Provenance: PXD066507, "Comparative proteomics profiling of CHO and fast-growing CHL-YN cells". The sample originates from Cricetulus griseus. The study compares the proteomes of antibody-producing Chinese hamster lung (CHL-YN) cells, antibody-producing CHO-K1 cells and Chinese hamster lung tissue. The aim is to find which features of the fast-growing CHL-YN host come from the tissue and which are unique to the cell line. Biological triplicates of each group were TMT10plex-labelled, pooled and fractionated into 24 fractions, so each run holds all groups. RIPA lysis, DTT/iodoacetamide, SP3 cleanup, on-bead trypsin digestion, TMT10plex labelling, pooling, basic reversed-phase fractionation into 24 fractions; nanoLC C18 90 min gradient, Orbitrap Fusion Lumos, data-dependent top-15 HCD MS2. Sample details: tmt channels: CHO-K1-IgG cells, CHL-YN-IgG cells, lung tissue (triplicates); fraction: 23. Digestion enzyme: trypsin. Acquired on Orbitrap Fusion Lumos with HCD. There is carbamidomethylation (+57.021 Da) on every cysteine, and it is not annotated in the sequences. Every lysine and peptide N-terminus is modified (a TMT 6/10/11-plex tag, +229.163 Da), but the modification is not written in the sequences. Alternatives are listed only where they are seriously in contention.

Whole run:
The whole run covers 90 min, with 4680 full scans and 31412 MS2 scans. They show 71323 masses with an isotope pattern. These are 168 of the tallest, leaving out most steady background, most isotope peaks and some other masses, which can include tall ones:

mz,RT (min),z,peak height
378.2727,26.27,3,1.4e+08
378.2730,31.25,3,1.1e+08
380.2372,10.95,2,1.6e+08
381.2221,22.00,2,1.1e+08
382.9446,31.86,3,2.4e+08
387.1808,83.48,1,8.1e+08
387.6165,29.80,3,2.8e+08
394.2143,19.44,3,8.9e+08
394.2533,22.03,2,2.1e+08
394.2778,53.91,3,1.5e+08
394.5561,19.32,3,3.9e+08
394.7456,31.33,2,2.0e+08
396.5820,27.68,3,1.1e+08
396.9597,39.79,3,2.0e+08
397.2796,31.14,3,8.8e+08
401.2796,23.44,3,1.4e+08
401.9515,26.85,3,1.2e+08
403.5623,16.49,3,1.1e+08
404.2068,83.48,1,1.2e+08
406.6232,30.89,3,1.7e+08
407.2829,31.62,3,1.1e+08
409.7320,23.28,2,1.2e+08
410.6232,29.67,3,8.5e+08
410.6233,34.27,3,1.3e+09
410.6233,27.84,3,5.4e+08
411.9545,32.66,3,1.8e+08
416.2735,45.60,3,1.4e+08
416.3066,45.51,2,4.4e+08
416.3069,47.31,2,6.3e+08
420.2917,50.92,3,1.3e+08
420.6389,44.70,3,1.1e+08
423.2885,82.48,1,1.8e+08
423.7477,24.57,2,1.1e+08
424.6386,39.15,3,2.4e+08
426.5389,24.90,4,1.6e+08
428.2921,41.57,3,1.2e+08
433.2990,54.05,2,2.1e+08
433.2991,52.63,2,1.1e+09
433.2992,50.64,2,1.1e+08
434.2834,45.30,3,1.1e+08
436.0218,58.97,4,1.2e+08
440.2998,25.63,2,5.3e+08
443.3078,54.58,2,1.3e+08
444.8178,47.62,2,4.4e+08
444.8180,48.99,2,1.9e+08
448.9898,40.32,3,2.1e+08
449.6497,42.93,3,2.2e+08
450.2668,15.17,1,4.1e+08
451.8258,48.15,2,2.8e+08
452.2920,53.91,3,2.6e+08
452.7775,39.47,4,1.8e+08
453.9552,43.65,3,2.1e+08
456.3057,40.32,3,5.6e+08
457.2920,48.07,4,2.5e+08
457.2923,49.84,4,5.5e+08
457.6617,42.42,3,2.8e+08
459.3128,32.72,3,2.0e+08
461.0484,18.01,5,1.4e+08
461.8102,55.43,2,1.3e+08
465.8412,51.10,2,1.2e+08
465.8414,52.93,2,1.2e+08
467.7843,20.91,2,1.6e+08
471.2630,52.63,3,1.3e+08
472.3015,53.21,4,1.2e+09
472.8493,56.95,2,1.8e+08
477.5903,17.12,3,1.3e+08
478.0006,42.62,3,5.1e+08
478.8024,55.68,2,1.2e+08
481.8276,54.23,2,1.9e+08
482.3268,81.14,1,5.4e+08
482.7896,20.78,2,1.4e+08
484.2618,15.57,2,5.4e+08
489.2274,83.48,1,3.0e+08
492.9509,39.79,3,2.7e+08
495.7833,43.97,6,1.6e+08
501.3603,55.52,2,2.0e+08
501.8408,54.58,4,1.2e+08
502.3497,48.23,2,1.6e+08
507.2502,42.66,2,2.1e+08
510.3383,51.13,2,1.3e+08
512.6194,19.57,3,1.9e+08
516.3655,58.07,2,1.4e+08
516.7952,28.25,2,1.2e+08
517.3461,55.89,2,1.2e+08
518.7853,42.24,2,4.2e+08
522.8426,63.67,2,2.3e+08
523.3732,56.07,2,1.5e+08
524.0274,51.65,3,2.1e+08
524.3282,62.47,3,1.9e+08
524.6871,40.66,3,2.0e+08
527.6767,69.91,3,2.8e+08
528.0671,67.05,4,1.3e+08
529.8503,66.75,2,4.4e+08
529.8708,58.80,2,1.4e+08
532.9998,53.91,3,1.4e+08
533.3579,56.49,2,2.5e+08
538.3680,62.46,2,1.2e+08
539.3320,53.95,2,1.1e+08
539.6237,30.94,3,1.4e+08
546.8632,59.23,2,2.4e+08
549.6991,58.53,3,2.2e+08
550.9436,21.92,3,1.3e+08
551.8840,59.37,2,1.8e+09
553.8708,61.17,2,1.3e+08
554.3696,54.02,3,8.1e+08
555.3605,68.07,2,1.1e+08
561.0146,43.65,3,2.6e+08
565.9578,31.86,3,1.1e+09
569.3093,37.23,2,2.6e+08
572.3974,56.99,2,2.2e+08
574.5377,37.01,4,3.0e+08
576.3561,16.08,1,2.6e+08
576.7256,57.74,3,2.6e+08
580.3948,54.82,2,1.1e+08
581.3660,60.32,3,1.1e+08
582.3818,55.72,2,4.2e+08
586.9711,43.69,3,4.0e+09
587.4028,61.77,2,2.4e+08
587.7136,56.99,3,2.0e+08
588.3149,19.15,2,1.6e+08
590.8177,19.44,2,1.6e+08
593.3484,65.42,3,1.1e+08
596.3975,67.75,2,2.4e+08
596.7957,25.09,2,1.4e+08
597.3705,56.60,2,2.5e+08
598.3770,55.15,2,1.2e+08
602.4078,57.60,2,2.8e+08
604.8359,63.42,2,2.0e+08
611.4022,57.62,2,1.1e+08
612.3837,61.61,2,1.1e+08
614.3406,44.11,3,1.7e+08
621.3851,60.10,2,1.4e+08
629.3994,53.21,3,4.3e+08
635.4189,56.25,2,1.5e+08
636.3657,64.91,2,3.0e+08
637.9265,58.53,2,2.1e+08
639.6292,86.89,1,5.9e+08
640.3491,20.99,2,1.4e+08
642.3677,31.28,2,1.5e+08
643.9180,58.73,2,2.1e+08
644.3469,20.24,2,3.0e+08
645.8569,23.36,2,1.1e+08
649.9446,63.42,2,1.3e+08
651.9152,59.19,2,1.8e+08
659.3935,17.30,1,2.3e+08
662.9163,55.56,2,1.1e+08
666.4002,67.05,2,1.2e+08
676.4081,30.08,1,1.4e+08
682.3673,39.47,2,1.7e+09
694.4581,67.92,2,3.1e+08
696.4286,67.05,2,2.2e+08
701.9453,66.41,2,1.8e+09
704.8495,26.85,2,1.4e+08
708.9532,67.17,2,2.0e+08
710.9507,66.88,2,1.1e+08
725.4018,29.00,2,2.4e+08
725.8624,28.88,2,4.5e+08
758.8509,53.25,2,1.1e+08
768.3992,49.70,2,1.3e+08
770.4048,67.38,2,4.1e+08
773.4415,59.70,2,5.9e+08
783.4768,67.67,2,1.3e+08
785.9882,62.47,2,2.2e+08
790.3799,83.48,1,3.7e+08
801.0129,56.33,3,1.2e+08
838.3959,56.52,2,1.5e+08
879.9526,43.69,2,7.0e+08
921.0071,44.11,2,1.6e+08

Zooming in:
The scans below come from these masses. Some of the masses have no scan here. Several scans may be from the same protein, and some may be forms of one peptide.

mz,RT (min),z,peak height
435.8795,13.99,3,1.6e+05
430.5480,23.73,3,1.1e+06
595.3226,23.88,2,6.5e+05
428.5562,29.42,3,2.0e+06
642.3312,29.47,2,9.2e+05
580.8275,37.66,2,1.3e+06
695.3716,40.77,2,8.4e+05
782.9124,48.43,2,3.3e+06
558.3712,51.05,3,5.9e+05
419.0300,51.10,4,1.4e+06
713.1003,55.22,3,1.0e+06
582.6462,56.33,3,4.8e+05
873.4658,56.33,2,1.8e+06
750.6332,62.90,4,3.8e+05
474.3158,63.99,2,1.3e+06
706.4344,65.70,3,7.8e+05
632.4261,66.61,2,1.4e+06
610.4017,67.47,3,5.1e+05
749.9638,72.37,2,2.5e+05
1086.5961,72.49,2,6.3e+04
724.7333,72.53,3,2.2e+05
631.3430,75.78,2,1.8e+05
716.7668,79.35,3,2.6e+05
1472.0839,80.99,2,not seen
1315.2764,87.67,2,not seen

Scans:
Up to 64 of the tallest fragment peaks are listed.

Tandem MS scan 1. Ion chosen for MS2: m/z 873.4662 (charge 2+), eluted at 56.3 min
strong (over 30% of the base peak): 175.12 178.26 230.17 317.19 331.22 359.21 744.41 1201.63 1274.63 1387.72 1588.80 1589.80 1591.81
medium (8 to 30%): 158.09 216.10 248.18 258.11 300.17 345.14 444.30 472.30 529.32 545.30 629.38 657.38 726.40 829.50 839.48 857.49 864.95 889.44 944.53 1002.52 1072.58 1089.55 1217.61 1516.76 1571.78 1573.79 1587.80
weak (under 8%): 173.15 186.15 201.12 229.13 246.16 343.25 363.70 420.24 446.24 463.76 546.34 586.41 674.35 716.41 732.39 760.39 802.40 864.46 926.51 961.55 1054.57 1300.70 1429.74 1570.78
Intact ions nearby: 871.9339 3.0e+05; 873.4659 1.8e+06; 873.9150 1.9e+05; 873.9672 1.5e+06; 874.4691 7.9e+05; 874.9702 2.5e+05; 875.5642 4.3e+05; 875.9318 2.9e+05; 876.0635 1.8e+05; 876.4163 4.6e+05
Proposed sequence: ELGQSLSQEVEAAR
Chance of being right: 99%
Source protein: Alanine--tRNA ligase (AARS, A0A8C2LLN4)
Assigned peaks: b1 = 359.21, tag ion = 230.17, y12 = 1274.63, y13 = 1387.72, y1 = 175.12, a1 = 331.22, b5 = 744.41, y3 = 317.19, b9 = 1201.63, b4 = 657.38, y5 = 545.30, b6 = 857.49, y8 = 889.44, y10 = 1089.55, b2 = 472.30, b7 = 944.53, b3 = 529.32, a2 = 444.30, a4 = 629.38, y9 = 1002.52, b8 = 1072.58, internal-SQE = 345.14, y1-NH3 = 158.09, b5-H2O = 726.40, precursor-NH3++ = 864.95, a6 = 829.50, internal-QE = 258.11, y3-NH3 = 300.17, internal-QS = 216.10, b6-H2O = 839.48, y11 = 1217.61, b7-H2O = 926.51, y2-NH3 = 229.13, y4 = 446.24, a5 = 716.41, y6 = 674.35, y7 = 802.40, b11 = 1429.74, precursor-H2O++ = 864.46, b10 = 1300.70, y2 = 246.16, b8-H2O = 1054.57, internal-SL = 201.12

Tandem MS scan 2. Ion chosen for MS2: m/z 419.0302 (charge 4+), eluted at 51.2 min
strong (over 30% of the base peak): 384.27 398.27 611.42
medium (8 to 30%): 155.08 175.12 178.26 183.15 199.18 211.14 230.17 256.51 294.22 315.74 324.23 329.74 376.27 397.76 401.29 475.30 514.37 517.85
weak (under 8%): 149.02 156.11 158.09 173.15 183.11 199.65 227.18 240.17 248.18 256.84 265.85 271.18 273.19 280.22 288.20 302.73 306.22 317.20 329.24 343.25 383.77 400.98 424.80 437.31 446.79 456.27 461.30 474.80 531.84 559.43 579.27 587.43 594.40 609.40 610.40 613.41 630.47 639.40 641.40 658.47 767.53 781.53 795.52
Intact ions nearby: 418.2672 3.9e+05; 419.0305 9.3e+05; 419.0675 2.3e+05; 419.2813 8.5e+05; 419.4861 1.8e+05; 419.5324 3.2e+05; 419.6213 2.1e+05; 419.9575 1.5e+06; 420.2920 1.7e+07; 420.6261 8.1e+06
Proposed sequence: KAHPGLPILIR
Chance of being right: 99%
Source protein: NADH dehydrogenase [ubiquinone] 1 alpha subcomplex subunit 2 (Ndufa2, G3I592)
Assigned peaks: b3++ = 398.27, y5 = 611.42, b2++ = 329.74, y3 = 401.29, b5++ = 475.30, y4 = 514.37, internal-LP-CO = 183.15, y1 = 175.12, internal-LP = 211.14, internal-PG = 155.08, internal-LPI = 324.23, tag ion = 230.17, b1++ = 294.22, internal-IL-CO = 199.18, y2-NH3 = 271.18, b1 = 587.43, b4++ = 446.79, internal-IL = 227.18, y2 = 288.20, b3+++ = 265.85, b5+++ = 317.20, b2 = 658.47, y7 = 781.53, b3 = 795.52, y5++ = 306.22, y1-NH3 = 158.09, b6++ = 531.84, y5-NH3 = 594.40, a3 = 767.53, a2 = 630.47, internal-LPIL = 437.31, a1 = 559.43

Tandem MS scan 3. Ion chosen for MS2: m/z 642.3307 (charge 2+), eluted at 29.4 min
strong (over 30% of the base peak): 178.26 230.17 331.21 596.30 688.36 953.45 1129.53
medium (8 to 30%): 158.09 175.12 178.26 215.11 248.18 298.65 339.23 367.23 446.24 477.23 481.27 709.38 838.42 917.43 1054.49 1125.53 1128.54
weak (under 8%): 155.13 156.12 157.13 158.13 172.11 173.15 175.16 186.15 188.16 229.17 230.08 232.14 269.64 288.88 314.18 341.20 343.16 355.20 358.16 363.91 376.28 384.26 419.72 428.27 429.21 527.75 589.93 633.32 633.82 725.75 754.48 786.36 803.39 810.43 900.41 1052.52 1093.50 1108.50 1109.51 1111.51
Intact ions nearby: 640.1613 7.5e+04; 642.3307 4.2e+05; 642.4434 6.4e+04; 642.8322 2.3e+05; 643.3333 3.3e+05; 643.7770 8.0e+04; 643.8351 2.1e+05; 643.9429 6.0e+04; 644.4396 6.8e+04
Proposed sequence: HNDLEDVGR
Chance of being right: 99%
Source protein: Alanine--tRNA ligase (AARS, A0A8C2LLN4)
Assigned peaks: y3 = 331.21, b6 = 953.45, tag ion = 230.17, y6 = 688.36, b3 = 596.30, y1 = 175.12, b6++ = 477.23, y8 = 917.43, b1 = 367.23, b5 = 838.42, y2-NH3 = 215.11, y4 = 446.24, a1 = 339.23, b4 = 709.38, b2 = 481.27, y1-NH3 = 158.09, b5++ = 419.72, y7 = 803.39, y2 = 232.14, y3-NH3 = 314.18, precursor-NH3++ = 633.82, b4++ = 355.20, y8-NH3 = 900.41, y4-NH3 = 429.21, y7-NH3 = 786.36, internal-DLE = 358.16, b7 = 1052.52, a5 = 810.43, precursor-H2O++ = 633.32, internal-ND = 230.08, internal-NDL = 343.16

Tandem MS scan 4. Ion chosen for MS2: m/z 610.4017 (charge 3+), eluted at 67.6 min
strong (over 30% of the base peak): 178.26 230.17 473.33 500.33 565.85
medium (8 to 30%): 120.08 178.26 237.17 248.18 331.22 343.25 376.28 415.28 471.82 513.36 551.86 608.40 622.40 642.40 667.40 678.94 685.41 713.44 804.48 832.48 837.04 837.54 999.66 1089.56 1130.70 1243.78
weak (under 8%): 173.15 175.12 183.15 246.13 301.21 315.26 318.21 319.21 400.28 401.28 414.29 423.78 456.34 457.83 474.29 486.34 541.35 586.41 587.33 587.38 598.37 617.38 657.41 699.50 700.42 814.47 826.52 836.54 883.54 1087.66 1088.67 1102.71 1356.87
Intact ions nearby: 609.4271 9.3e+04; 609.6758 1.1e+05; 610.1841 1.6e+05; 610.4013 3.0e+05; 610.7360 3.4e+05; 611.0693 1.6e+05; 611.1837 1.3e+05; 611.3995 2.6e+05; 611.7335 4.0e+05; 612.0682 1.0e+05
Proposed sequence: IKELGMLIPK
Chance of being right: 99%
Source protein: Transcription factor EB isoform X1 (Tfeb, A0A9J7JAP9)
Assigned peaks: y2 = 473.33, tag ion = 230.17, b6++ = 565.85, b5++ = 500.33, b7++ = 622.40, y1 = 376.28, b3++ = 415.28, b6 = 1130.70, b1 = 343.25, b5 = 999.66, b7 = 1243.78, b8++ = 678.94, y2++ = 237.17, b4++ = 471.82, y3 = 586.41, a1 = 315.26, internal-KELG = 657.41, y4 = 699.50, a6 = 1102.71, b8 = 1356.87

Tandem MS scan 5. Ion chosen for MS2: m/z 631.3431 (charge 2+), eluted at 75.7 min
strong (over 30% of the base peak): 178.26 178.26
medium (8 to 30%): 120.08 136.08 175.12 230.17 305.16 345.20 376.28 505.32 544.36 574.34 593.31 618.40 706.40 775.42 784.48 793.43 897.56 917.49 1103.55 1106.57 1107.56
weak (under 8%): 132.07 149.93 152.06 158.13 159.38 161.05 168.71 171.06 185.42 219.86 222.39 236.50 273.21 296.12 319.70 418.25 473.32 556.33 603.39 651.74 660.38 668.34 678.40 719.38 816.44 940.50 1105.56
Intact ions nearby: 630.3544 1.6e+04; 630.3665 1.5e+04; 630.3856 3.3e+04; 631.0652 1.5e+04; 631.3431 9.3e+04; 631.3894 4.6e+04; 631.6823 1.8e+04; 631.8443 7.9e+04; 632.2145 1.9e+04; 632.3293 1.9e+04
Proposed sequence: DTFLSFFR
Chance of being right: 99%
Source protein: Alanine--tRNA ligase (AARS, A0A8C2LLN4)
Assigned peaks: Imm-F = 120.08, tag ion = 230.17, y7 = 917.49, b5 = 793.43, y1 = 175.12, b3 = 593.31, b5-H2O = 775.42, b4 = 706.40, b1 = 345.20, y2-NH3 = 305.16, b6 = 940.50, a4 = 678.40, a2 = 418.25, y6 = 816.44

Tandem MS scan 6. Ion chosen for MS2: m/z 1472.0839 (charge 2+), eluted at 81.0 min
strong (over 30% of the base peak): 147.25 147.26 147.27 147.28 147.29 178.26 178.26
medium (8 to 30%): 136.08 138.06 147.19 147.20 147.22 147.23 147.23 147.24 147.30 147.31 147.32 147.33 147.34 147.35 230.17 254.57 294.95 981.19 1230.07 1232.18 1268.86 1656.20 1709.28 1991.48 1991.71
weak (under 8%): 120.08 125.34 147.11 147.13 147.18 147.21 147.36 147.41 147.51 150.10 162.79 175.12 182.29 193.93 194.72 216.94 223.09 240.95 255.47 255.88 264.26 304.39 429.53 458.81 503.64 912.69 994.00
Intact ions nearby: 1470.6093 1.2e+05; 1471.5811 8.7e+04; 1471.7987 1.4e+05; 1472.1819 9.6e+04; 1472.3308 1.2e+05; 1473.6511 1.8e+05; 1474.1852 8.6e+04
Proposed sequence: unidentified

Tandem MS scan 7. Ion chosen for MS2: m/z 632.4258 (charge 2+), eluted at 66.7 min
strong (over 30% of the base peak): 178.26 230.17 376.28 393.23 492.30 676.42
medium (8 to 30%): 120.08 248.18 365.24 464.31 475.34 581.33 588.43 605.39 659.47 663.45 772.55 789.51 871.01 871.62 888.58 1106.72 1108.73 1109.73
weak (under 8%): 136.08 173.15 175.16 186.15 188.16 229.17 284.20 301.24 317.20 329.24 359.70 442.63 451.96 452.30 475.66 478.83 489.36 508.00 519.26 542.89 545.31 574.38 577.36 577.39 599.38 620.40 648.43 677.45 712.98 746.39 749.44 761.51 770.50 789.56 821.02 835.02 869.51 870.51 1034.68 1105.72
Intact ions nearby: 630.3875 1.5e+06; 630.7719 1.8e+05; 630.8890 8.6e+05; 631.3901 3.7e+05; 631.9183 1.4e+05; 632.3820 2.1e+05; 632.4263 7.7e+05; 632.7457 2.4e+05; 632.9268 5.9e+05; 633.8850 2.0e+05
Proposed sequence: YVLALVK
Chance of being right: 99%
Source protein: RNA-binding protein 26 (Rbm26, A0A9J7JAC0)
Assigned peaks: tag ion = 230.17, b1 = 393.23, b4 = 676.42, y1 = 376.28, b2 = 492.30, b3 = 605.39, b5 = 789.51, y5 = 772.55, y4 = 659.47, y3 = 588.43, y2 = 475.34, a1 = 365.24, y6 = 871.62, b6 = 888.58, a2 = 464.31, a4 = 648.43, a3 = 577.39, Imm-Y = 136.08, internal-VLA = 284.20, a5 = 761.51

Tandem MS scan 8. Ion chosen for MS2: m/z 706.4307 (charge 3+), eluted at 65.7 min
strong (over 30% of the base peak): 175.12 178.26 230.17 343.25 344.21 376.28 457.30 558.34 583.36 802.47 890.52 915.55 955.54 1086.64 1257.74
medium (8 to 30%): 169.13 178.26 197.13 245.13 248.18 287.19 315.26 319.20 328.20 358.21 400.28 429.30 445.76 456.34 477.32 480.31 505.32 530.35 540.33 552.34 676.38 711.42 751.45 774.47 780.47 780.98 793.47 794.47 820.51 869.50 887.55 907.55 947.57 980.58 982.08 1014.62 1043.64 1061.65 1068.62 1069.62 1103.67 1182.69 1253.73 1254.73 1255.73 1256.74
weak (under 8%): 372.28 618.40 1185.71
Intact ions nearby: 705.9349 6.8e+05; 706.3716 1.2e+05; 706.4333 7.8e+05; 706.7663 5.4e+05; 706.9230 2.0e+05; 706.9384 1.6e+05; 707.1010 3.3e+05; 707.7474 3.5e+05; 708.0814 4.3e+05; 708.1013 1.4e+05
Proposed sequence: GLGTPFLVPVPARPPLTR
Chance of being right: 99%
Source protein: Probable inactive tRNA-specific adenosine deaminase-like protein 3 isoform X1 (Adat3, A0A9J7GZI0)
Assigned peaks: tag ion = 230.17, b6 = 802.47, b4 = 558.34, y10-NH3 = 1086.64, b7 = 915.55, b3 = 457.30, y8-NH3 = 890.52, y1 = 175.12, y5 = 583.36, y10 = 1103.67, y10++ = 552.34, a3 = 429.30, y8 = 907.55, b4-H2O = 540.33, y14++ M+1 = 780.98, b8 = 1014.62, a6 = 774.47, y14++ = 780.47, a7 = 887.55, b1 = 287.19, internal-PFL = 358.21, a4 = 530.35, b2 = 400.28, y7-NH3 = 793.47, y8-NH3++ = 445.76, y11-NH3 = 1185.71, a2 = 372.28

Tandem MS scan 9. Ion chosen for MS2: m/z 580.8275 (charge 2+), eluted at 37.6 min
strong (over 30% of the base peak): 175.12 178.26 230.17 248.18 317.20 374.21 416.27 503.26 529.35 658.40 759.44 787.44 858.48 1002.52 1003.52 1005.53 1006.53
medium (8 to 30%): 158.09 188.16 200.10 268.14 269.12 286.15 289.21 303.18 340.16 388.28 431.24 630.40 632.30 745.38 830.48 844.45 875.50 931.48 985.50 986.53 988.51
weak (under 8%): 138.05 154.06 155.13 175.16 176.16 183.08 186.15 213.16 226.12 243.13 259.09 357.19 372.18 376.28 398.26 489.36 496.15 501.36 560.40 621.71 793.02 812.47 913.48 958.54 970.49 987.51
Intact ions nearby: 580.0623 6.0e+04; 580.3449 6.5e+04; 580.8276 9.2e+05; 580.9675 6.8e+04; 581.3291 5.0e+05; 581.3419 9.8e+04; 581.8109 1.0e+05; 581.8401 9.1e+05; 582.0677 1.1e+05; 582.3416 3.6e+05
Proposed sequence: SVLEEAQR
Chance of being right: 99%
Source protein: Oxysterol-binding protein (Osbpl5, A0A8C2LZ61)
Assigned peaks: b5 = 787.44, b4 = 658.40, tag ion = 230.17, y1 = 175.12, b3 = 529.35, b2 = 416.27, y3 = 374.21, b1 = 317.20, b6 = 858.48, y4 = 503.26, a5 = 759.44, y6 = 745.38, y7 = 844.45, y2-NH3 = 286.15, a2 = 388.28, y1-NH3 = 158.09, a1 = 289.21, a6 = 830.48, y5 = 632.30, b7 = 986.53, internal-AQ = 200.10, a4 = 630.40, y2 = 303.18, y3-NH3 = 357.19, a3 = 501.36, internal-LE = 243.13, b2-H2O = 398.26, a7 = 958.54, internal-VL = 213.16, internal-EE = 259.09, internal-LEE = 372.18

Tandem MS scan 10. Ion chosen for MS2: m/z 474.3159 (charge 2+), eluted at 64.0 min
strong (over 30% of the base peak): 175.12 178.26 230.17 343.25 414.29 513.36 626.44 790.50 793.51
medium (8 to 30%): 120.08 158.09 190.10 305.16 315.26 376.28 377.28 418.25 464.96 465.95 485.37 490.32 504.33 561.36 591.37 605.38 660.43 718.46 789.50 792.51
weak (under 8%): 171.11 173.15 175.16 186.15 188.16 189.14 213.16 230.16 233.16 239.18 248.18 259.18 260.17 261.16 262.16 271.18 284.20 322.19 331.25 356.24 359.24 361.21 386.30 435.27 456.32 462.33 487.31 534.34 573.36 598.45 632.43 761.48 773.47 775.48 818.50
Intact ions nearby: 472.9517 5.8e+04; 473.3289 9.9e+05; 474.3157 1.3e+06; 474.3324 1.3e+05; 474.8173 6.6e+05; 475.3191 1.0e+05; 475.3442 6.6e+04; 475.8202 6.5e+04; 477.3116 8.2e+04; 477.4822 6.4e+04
Proposed sequence: not identified

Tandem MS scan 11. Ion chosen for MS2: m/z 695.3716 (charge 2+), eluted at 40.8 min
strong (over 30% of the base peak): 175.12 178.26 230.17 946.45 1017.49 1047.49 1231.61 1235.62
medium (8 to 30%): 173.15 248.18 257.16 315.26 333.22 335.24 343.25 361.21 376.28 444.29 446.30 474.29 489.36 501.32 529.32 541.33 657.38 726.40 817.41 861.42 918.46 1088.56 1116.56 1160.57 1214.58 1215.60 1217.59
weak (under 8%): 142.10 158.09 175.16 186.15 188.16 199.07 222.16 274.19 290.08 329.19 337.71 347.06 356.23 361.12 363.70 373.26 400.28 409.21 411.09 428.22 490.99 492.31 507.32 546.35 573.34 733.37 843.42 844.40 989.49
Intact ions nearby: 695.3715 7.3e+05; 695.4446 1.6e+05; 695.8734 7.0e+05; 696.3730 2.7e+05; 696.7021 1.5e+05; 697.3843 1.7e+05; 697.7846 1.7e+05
Proposed sequence: LGEQCEAVVR
Chance of being right: 99%
Source protein: Integrator complex subunit 7 (Ints7, A0A8C2MPY9)
Assigned peaks: tag ion = 230.17, b7 = 1017.49, y9 = 1047.49, y1 = 175.12, b6 = 946.45, b8 = 1116.56, y4 = 444.29, a1 = 315.26, b4 = 657.38, b1 = 343.25, b3 = 529.32, y7 = 861.42, b5 = 817.41, a6 = 918.46, a8 = 1088.56, y2-NH3 = 257.16, a3 = 501.32, internal-CEA = 361.12, y2 = 274.19, a7 = 989.49, y6 = 733.37, internal-CE = 290.08, b2 = 400.28, y1-NH3 = 158.09, y7-H2O = 843.42, y7-NH3 = 844.40, y3 = 373.26, y5 = 573.34, y3-NH3 = 356.23

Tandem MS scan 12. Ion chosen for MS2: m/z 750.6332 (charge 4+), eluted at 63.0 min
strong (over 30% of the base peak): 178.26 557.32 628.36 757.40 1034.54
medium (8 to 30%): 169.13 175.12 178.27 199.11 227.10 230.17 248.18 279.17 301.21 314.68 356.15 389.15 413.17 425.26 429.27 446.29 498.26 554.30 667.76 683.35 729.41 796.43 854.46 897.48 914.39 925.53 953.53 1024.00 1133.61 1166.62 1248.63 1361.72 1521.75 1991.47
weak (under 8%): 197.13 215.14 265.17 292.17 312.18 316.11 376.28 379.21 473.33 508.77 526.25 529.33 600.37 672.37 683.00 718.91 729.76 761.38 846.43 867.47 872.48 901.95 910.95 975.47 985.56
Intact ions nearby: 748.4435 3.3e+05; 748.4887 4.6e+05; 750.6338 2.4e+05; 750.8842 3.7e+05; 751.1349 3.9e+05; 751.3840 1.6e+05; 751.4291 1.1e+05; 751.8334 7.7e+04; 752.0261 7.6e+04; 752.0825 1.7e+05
Proposed sequence: AQQAEPVPEEGLCLDVHTLEELHR
Chance of being right: 99%
Source protein: Alanine--tRNA ligase (AARS, A0A8C2LLN4)
Assigned peaks: b5 = 757.40, b3 = 557.32, b4 = 628.36, y8 = 1034.54, tag ion = 230.17, y7 = 897.48, internal-EP = 227.10, b2 = 429.27, internal-PV-CO = 169.13, y10 = 1248.63, a5 = 729.41, y9 = 1133.61, b7 = 953.53, y12 = 1521.75, y1 = 175.12, y6 = 796.43, internal-EP-CO = 199.11, b6 = 854.46, internal-PEE = 356.15, y11 = 1361.72, a7 = 925.53, y5 = 683.35, internal-PEEG = 413.17, y3 = 425.26, y4 = 554.30, y17++ = 1024.00, internal-CLD = 389.15, b1 = 301.21, a3 = 529.33, y14++ = 846.43, y2 = 312.18, internal-EEG = 316.11, a4 = 600.37, internal-TL = 215.14, y8-H2O++ = 508.77, y12++ = 761.38, y16++ = 975.47, y15++ = 910.95, internal-PEEGL = 526.25, internal-PV = 197.13, y17+++ = 683.00, y15-H2O++ = 901.95

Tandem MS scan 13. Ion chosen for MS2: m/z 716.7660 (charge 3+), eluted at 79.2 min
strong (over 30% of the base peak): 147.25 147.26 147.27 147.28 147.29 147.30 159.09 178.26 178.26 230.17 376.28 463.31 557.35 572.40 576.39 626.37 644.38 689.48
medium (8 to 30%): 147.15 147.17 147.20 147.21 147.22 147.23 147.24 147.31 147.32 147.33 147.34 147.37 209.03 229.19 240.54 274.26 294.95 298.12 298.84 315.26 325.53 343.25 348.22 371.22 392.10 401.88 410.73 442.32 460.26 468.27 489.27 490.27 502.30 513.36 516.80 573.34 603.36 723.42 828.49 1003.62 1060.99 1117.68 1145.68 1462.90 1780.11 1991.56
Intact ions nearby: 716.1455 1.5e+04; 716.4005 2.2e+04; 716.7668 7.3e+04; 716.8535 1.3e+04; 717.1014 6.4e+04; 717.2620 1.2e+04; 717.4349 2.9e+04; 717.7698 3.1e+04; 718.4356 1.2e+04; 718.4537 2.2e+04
Proposed sequence: LVDSPPPPLWQLISK
Chance of being right: 99%
Source protein: Ubiquitin-like protein 4A (Ubl4a, A0A9J7GJS3)
Assigned peaks: y2 = 463.31, b4 = 644.38, y3 = 576.39, tag ion = 230.17, y1 = 376.28, b4-H2O = 626.37, y4 = 689.48, b3 = 557.35, Imm-W = 159.09, internal-PPPPL = 502.30, b9 = 1145.68, b1 = 343.25, y6 = 1003.62, a1 = 315.26, b2 = 442.32, b5-H2O = 723.42, a9 = 1117.68

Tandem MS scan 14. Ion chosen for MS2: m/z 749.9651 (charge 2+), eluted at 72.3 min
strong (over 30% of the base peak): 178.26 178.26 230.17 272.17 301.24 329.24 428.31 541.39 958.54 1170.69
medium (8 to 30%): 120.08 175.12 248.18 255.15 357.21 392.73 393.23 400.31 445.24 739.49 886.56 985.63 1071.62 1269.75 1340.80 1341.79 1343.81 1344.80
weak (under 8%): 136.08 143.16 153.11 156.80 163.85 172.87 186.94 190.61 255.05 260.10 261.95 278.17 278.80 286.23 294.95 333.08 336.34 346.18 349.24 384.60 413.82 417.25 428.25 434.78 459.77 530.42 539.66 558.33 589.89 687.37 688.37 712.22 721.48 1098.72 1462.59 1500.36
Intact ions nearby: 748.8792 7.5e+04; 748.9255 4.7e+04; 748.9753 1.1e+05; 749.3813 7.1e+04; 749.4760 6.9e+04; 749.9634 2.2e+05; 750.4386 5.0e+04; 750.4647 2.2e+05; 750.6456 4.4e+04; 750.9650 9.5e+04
Proposed sequence: VVLPTFVLEPR
Chance of being right: 99%
Source protein: Oxysterol-binding protein (Osbpl5, A0A8C2LZ61)
Assigned peaks: y2 = 272.17, tag ion = 230.17, b2 = 428.31, b1 = 329.24, y8 = 958.54, b3 = 541.39, a1 = 301.24, y10 = 1170.69, b6 = 886.56, y2-NH3 = 255.15, y9 = 1071.62, b7 = 985.63, y1 = 175.12, internal-PTFV = 445.24, b5 = 739.49, Imm-F = 120.08, a2 = 400.31, b5-H2O = 721.48, internal-PTFVLE = 687.37, internal-PTF = 346.18, internal-PTFVL = 558.33, b8 = 1098.72

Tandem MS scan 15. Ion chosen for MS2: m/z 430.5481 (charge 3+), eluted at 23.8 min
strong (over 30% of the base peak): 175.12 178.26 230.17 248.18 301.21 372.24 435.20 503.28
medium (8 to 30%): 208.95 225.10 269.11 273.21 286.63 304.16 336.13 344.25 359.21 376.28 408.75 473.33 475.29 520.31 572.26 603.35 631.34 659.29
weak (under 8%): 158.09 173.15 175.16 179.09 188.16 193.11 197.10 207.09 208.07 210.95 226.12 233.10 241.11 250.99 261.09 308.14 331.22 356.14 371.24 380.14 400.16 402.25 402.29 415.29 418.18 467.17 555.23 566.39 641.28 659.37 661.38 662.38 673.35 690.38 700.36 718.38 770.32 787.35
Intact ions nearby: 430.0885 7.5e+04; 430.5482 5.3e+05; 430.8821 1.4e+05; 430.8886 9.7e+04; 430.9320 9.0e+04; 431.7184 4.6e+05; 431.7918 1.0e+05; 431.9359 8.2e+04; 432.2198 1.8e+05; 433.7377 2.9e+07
Proposed sequence: AAMQSHMER
Chance of being right: 99%
Source protein: Probable inactive tRNA-specific adenosine deaminase-like protein 3 isoform X1 (Adat3, A0A9J7GZI0)
Assigned peaks: b2 = 372.24, tag ion = 230.17, y3 = 435.20, b3 = 503.28, b1 = 301.21, y1 = 175.12, a2 = 344.25, b4 = 631.34, y4 = 572.26, y5 = 659.29, internal-SH = 225.10, a1 = 273.21, y4++ = 286.63, y2 = 304.16, a3 = 475.29, internal-HM = 269.11, a4 = 603.35, y6-NH3 = 770.32, internal-ME = 261.09, y3-NH3 = 418.18, y1-NH3 = 158.09, internal-SH-CO = 197.10, internal-ME-CO = 233.10, y6 = 787.35, b5 = 718.38, internal-SHM = 356.14, a5 = 690.38, y4-NH3 = 555.23, b5-H2O = 700.36, internal-HM-CO = 241.11, y5-H2O = 641.28, internal-SH-H2O = 207.09

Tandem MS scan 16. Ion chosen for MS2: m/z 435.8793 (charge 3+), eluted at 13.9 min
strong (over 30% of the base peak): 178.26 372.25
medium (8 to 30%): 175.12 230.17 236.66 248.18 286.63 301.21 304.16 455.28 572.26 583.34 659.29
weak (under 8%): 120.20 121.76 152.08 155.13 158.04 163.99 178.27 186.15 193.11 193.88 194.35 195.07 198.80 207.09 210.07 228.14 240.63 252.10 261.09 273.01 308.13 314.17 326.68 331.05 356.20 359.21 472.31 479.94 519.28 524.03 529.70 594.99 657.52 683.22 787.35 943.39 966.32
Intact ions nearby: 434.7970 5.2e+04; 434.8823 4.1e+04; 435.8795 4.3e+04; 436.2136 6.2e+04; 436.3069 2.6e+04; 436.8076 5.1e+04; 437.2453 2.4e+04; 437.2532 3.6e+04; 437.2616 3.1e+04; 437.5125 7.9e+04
Relative to scan 15, the neutral mass is about 15.99 Da heavier. Recurring here: scan 15's b1, b2, y1, y2, y4, y4++, y5 and y6. Moved by the same mass: that scan's b3 to 519.28.
Proposed sequence: AAM[Oxidation]QSHMER
Chance of being right: 99%
Source protein: Probable inactive tRNA-specific adenosine deaminase-like protein 3 isoform X1 (Adat3, A0A9J7GZI0)
Assigned peaks: b2 = 372.25, y1 = 175.12, b3-CH4SO = 455.28, tag ion = 230.17, y5 = 659.29, y4 = 572.26, b1 = 301.21, y4++ = 286.63, y2 = 304.16, b4-CH4SO = 583.34, b3 = 519.28, y6 = 787.35

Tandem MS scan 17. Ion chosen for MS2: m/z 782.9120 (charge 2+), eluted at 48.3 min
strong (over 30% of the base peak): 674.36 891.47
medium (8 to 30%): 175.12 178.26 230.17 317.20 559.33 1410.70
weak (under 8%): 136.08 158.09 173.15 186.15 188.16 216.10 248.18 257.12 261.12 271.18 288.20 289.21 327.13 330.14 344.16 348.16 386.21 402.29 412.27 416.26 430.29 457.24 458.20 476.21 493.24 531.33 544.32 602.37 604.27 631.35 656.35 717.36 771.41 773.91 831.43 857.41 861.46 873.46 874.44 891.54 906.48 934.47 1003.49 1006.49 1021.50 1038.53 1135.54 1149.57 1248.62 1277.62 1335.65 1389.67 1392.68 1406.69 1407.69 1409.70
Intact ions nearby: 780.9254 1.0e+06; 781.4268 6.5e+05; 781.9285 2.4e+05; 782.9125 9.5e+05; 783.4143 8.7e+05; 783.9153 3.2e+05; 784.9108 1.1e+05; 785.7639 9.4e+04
Proposed sequence: SLEDPYSQQIR
Chance of being right: 99%
Source protein: Integrator complex subunit 7 (Ints7, A0A8C2MPY9)
Assigned peaks: y7 = 891.47, b4 = 674.36, tag ion = 230.17, b1 = 317.20, y1 = 175.12, b3 = 559.33, y7-NH3 = 874.44, b6 = 934.47, b2 = 430.29, a1 = 289.21, a2 = 402.29, b5 = 771.41, internal-PYSQQ = 604.27, b7 = 1021.50, a6 = 906.48, y8 = 1006.49, y9 = 1135.54, y7-H2O = 873.46, b7-H2O = 1003.49, a3 = 531.33, b4-H2O = 656.35, y10 = 1248.62, internal-PYSQ = 476.21, b8 = 1149.57, y5 = 631.35, y2-NH3 = 271.18, b9 = 1277.62, y1-NH3 = 158.09, internal-PYSQQI = 717.36, Imm-Y = 136.08, internal-PY = 261.12, y3 = 416.26, internal-SQQ = 344.16, y4 = 544.32, internal-SQ = 216.10, internal-QQ = 257.12, internal-PYS = 348.16, y2 = 288.20, precursor-H2O++ = 773.91, internal-PYS-H2O = 330.14, internal-SQQI = 457.24, b2-H2O = 412.27

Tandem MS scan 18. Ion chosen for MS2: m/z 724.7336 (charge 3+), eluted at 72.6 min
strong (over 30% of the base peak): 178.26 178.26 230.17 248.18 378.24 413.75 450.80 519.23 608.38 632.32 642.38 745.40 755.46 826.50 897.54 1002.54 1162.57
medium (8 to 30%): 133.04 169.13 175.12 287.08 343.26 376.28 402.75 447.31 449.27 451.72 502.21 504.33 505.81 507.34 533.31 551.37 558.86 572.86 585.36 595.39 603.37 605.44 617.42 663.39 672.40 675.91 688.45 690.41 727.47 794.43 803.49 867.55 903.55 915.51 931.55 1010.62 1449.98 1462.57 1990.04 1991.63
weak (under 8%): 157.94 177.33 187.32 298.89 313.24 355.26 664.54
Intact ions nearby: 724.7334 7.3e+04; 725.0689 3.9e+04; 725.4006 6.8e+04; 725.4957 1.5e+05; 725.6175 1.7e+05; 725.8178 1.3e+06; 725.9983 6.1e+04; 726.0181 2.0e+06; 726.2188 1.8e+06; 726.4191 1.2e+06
Proposed sequence: LGNAGIAALCSGLLLPSCR
Chance of being right: 99%
Source protein: Ribonuclease inhibitor (Rnh1, A0A061IDQ0)
Assigned peaks: b8 = 897.54, b5 = 642.38, y4 = 519.23, b6 = 755.46, b7 = 826.50, tag ion = 230.17, y5 = 632.32, y9 = 1002.54, y6 = 745.40, y10 = 1162.57, y4-NH3 = 502.21, b9 = 1010.62, a6 = 727.47, b1 = 343.26, y1 = 175.12, y8 = 915.51, y15++ = 794.43, Imm-C(cam) = 133.04, b4 = 585.36

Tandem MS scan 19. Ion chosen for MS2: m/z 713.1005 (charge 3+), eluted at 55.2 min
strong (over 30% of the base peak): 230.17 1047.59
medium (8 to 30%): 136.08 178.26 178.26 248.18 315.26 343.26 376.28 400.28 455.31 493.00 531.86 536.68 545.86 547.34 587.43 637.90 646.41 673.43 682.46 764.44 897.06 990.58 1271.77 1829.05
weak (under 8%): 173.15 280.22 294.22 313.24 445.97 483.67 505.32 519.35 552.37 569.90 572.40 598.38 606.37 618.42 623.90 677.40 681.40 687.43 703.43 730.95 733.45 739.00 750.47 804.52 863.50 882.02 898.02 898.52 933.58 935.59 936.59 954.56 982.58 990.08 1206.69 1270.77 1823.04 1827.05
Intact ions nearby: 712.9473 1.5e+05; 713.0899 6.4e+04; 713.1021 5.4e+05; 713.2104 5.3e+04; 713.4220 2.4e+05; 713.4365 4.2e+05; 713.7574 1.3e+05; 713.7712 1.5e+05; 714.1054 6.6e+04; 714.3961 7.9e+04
Proposed sequence: LGFVSKPSVSATEK
Chance of being right: 99%
Source protein: RNA-binding protein 26 (Rbm26, A0A9J7JAC0)
Assigned peaks: tag ion = 230.17, y8 = 1047.59, y1 = 376.28, y5 = 764.44, b6++ = 545.86, b1 = 343.26, b3 = 547.34, b8++ = 637.90, a1 = 315.26, b4 = 646.41, b2 = 400.28, b10++ = 730.95, y13++ M+1 = 898.52, a3 = 519.35, y3 = 606.37, b5 = 733.45, y2 = 505.32, y4 = 677.40, y13++ = 898.02, y6 = 863.50, a4 = 618.42, b9++ = 687.43

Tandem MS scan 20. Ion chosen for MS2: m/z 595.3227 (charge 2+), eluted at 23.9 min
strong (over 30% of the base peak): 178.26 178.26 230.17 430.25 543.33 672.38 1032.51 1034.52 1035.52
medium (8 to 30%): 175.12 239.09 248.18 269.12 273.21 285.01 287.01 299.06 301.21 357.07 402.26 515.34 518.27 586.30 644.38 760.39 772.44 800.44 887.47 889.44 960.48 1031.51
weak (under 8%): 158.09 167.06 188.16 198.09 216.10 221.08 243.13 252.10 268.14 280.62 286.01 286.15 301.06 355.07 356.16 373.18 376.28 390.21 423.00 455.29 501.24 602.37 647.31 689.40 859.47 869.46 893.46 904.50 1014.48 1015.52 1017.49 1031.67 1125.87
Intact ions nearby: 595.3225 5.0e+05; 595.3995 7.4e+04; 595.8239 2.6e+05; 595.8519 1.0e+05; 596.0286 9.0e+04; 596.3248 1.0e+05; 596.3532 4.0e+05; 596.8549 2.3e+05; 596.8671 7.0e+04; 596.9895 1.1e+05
Proposed sequence: AEIEQSQR
Chance of being right: 99%
Source protein: Ras-related protein Rab-28 (Rab28, G3HXK0)
Assigned peaks: b4 = 672.38, tag ion = 230.17, b2 = 430.25, b3 = 543.33, y1 = 175.12, y4 = 518.27, b5 = 800.44, y6 = 760.39, b6 = 887.47, y7 = 889.44, b1 = 301.21, a2 = 402.26, a4 = 644.38, a5 = 772.44, a3 = 515.34, a1 = 273.21, y1-NH3 = 158.09, b6-H2O = 869.46, a6 = 859.47, y3 = 390.21, y4-NH3 = 501.24, y3-NH3 = 373.18, y5 = 647.31, y2-NH3 = 286.15, b7 = 1015.52

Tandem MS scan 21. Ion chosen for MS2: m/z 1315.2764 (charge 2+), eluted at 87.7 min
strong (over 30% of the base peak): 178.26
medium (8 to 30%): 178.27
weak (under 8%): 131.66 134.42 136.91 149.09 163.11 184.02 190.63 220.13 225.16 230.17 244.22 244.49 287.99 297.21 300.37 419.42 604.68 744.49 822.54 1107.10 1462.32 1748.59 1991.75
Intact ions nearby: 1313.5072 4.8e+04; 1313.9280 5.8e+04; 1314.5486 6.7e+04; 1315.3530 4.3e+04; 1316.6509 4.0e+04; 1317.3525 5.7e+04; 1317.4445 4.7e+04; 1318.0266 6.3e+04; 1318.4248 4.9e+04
Proposed sequence: no peptide assigned

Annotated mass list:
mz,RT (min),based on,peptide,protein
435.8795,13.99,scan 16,AAM[Oxidation]QSHMER,Adat3
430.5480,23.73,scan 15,AAMQSHMER,Adat3
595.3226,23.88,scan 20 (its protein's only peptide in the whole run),AEIEQSQR,Rab28 (rests on one peptide)
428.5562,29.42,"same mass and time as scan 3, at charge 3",HNDLEDVGR,AARS
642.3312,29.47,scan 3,HNDLEDVGR,AARS
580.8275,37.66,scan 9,SVLEEAQR,Osbpl5
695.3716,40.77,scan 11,LGEQCEAVVR,Ints7
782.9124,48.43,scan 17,SLEDPYSQQIR,Ints7
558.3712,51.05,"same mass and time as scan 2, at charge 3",KAHPGLPILIR,Ndufa2
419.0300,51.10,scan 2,KAHPGLPILIR,Ndufa2
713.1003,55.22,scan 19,LGFVSKPSVSATEK,Rbm26
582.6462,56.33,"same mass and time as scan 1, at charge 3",ELGQSLSQEVEAAR,AARS
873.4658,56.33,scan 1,ELGQSLSQEVEAAR,AARS
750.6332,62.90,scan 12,AQQAEPVPEEGLCLDVHTLEELHR,AARS
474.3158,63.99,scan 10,not assigned,-
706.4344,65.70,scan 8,GLGTPFLVPVPARPPLTR,Adat3
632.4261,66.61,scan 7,YVLALVK,Rbm26
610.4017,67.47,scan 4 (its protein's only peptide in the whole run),IKELGMLIPK,Tfeb (rests on one peptide)
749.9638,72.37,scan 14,VVLPTFVLEPR,Osbpl5
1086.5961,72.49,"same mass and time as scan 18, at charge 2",LGNAGIAALCSGLLLPSCR,Rnh1
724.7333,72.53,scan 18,LGNAGIAALCSGLLLPSCR,Rnh1
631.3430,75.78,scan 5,DTFLSFFR,AARS
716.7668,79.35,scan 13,LVDSPPPPLWQLISK,Ubl4a
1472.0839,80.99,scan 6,not assigned,-
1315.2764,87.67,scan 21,not assigned,-

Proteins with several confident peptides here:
- Scans 1, 3, 5 and 12: 4 peptides of Alanine--tRNA ligase (AARS, A0A8C2LLN4). These scans cover residues 39-46, 110-118, 476-499 and 786-799 of its 980 residues.
- Scans 7 and 19: 2 peptides of RNA-binding protein 26 (Rbm26, A0A9J7JAC0). These scans cover residues 35-41 and 683-696 of its 1017 residues.
- Scans 8, 15 and 16: 2 peptides of Probable inactive tRNA-specific adenosine deaminase-like protein 3 isoform X1 (Adat3, A0A9J7GZI0). These scans cover residues 136-153 and 188-196 of its 368 residues.
- Scans 9 and 14: 2 peptides of Oxysterol-binding protein (Osbpl5, A0A8C2LZ61). These scans cover residues 414-424 and 698-705 of its 902 residues.
- Scans 11 and 17: 2 peptides of Integrator complex subunit 7 (Ints7, A0A8C2MPY9). These scans cover residues 38-47 and 930-940 of its 965 residues.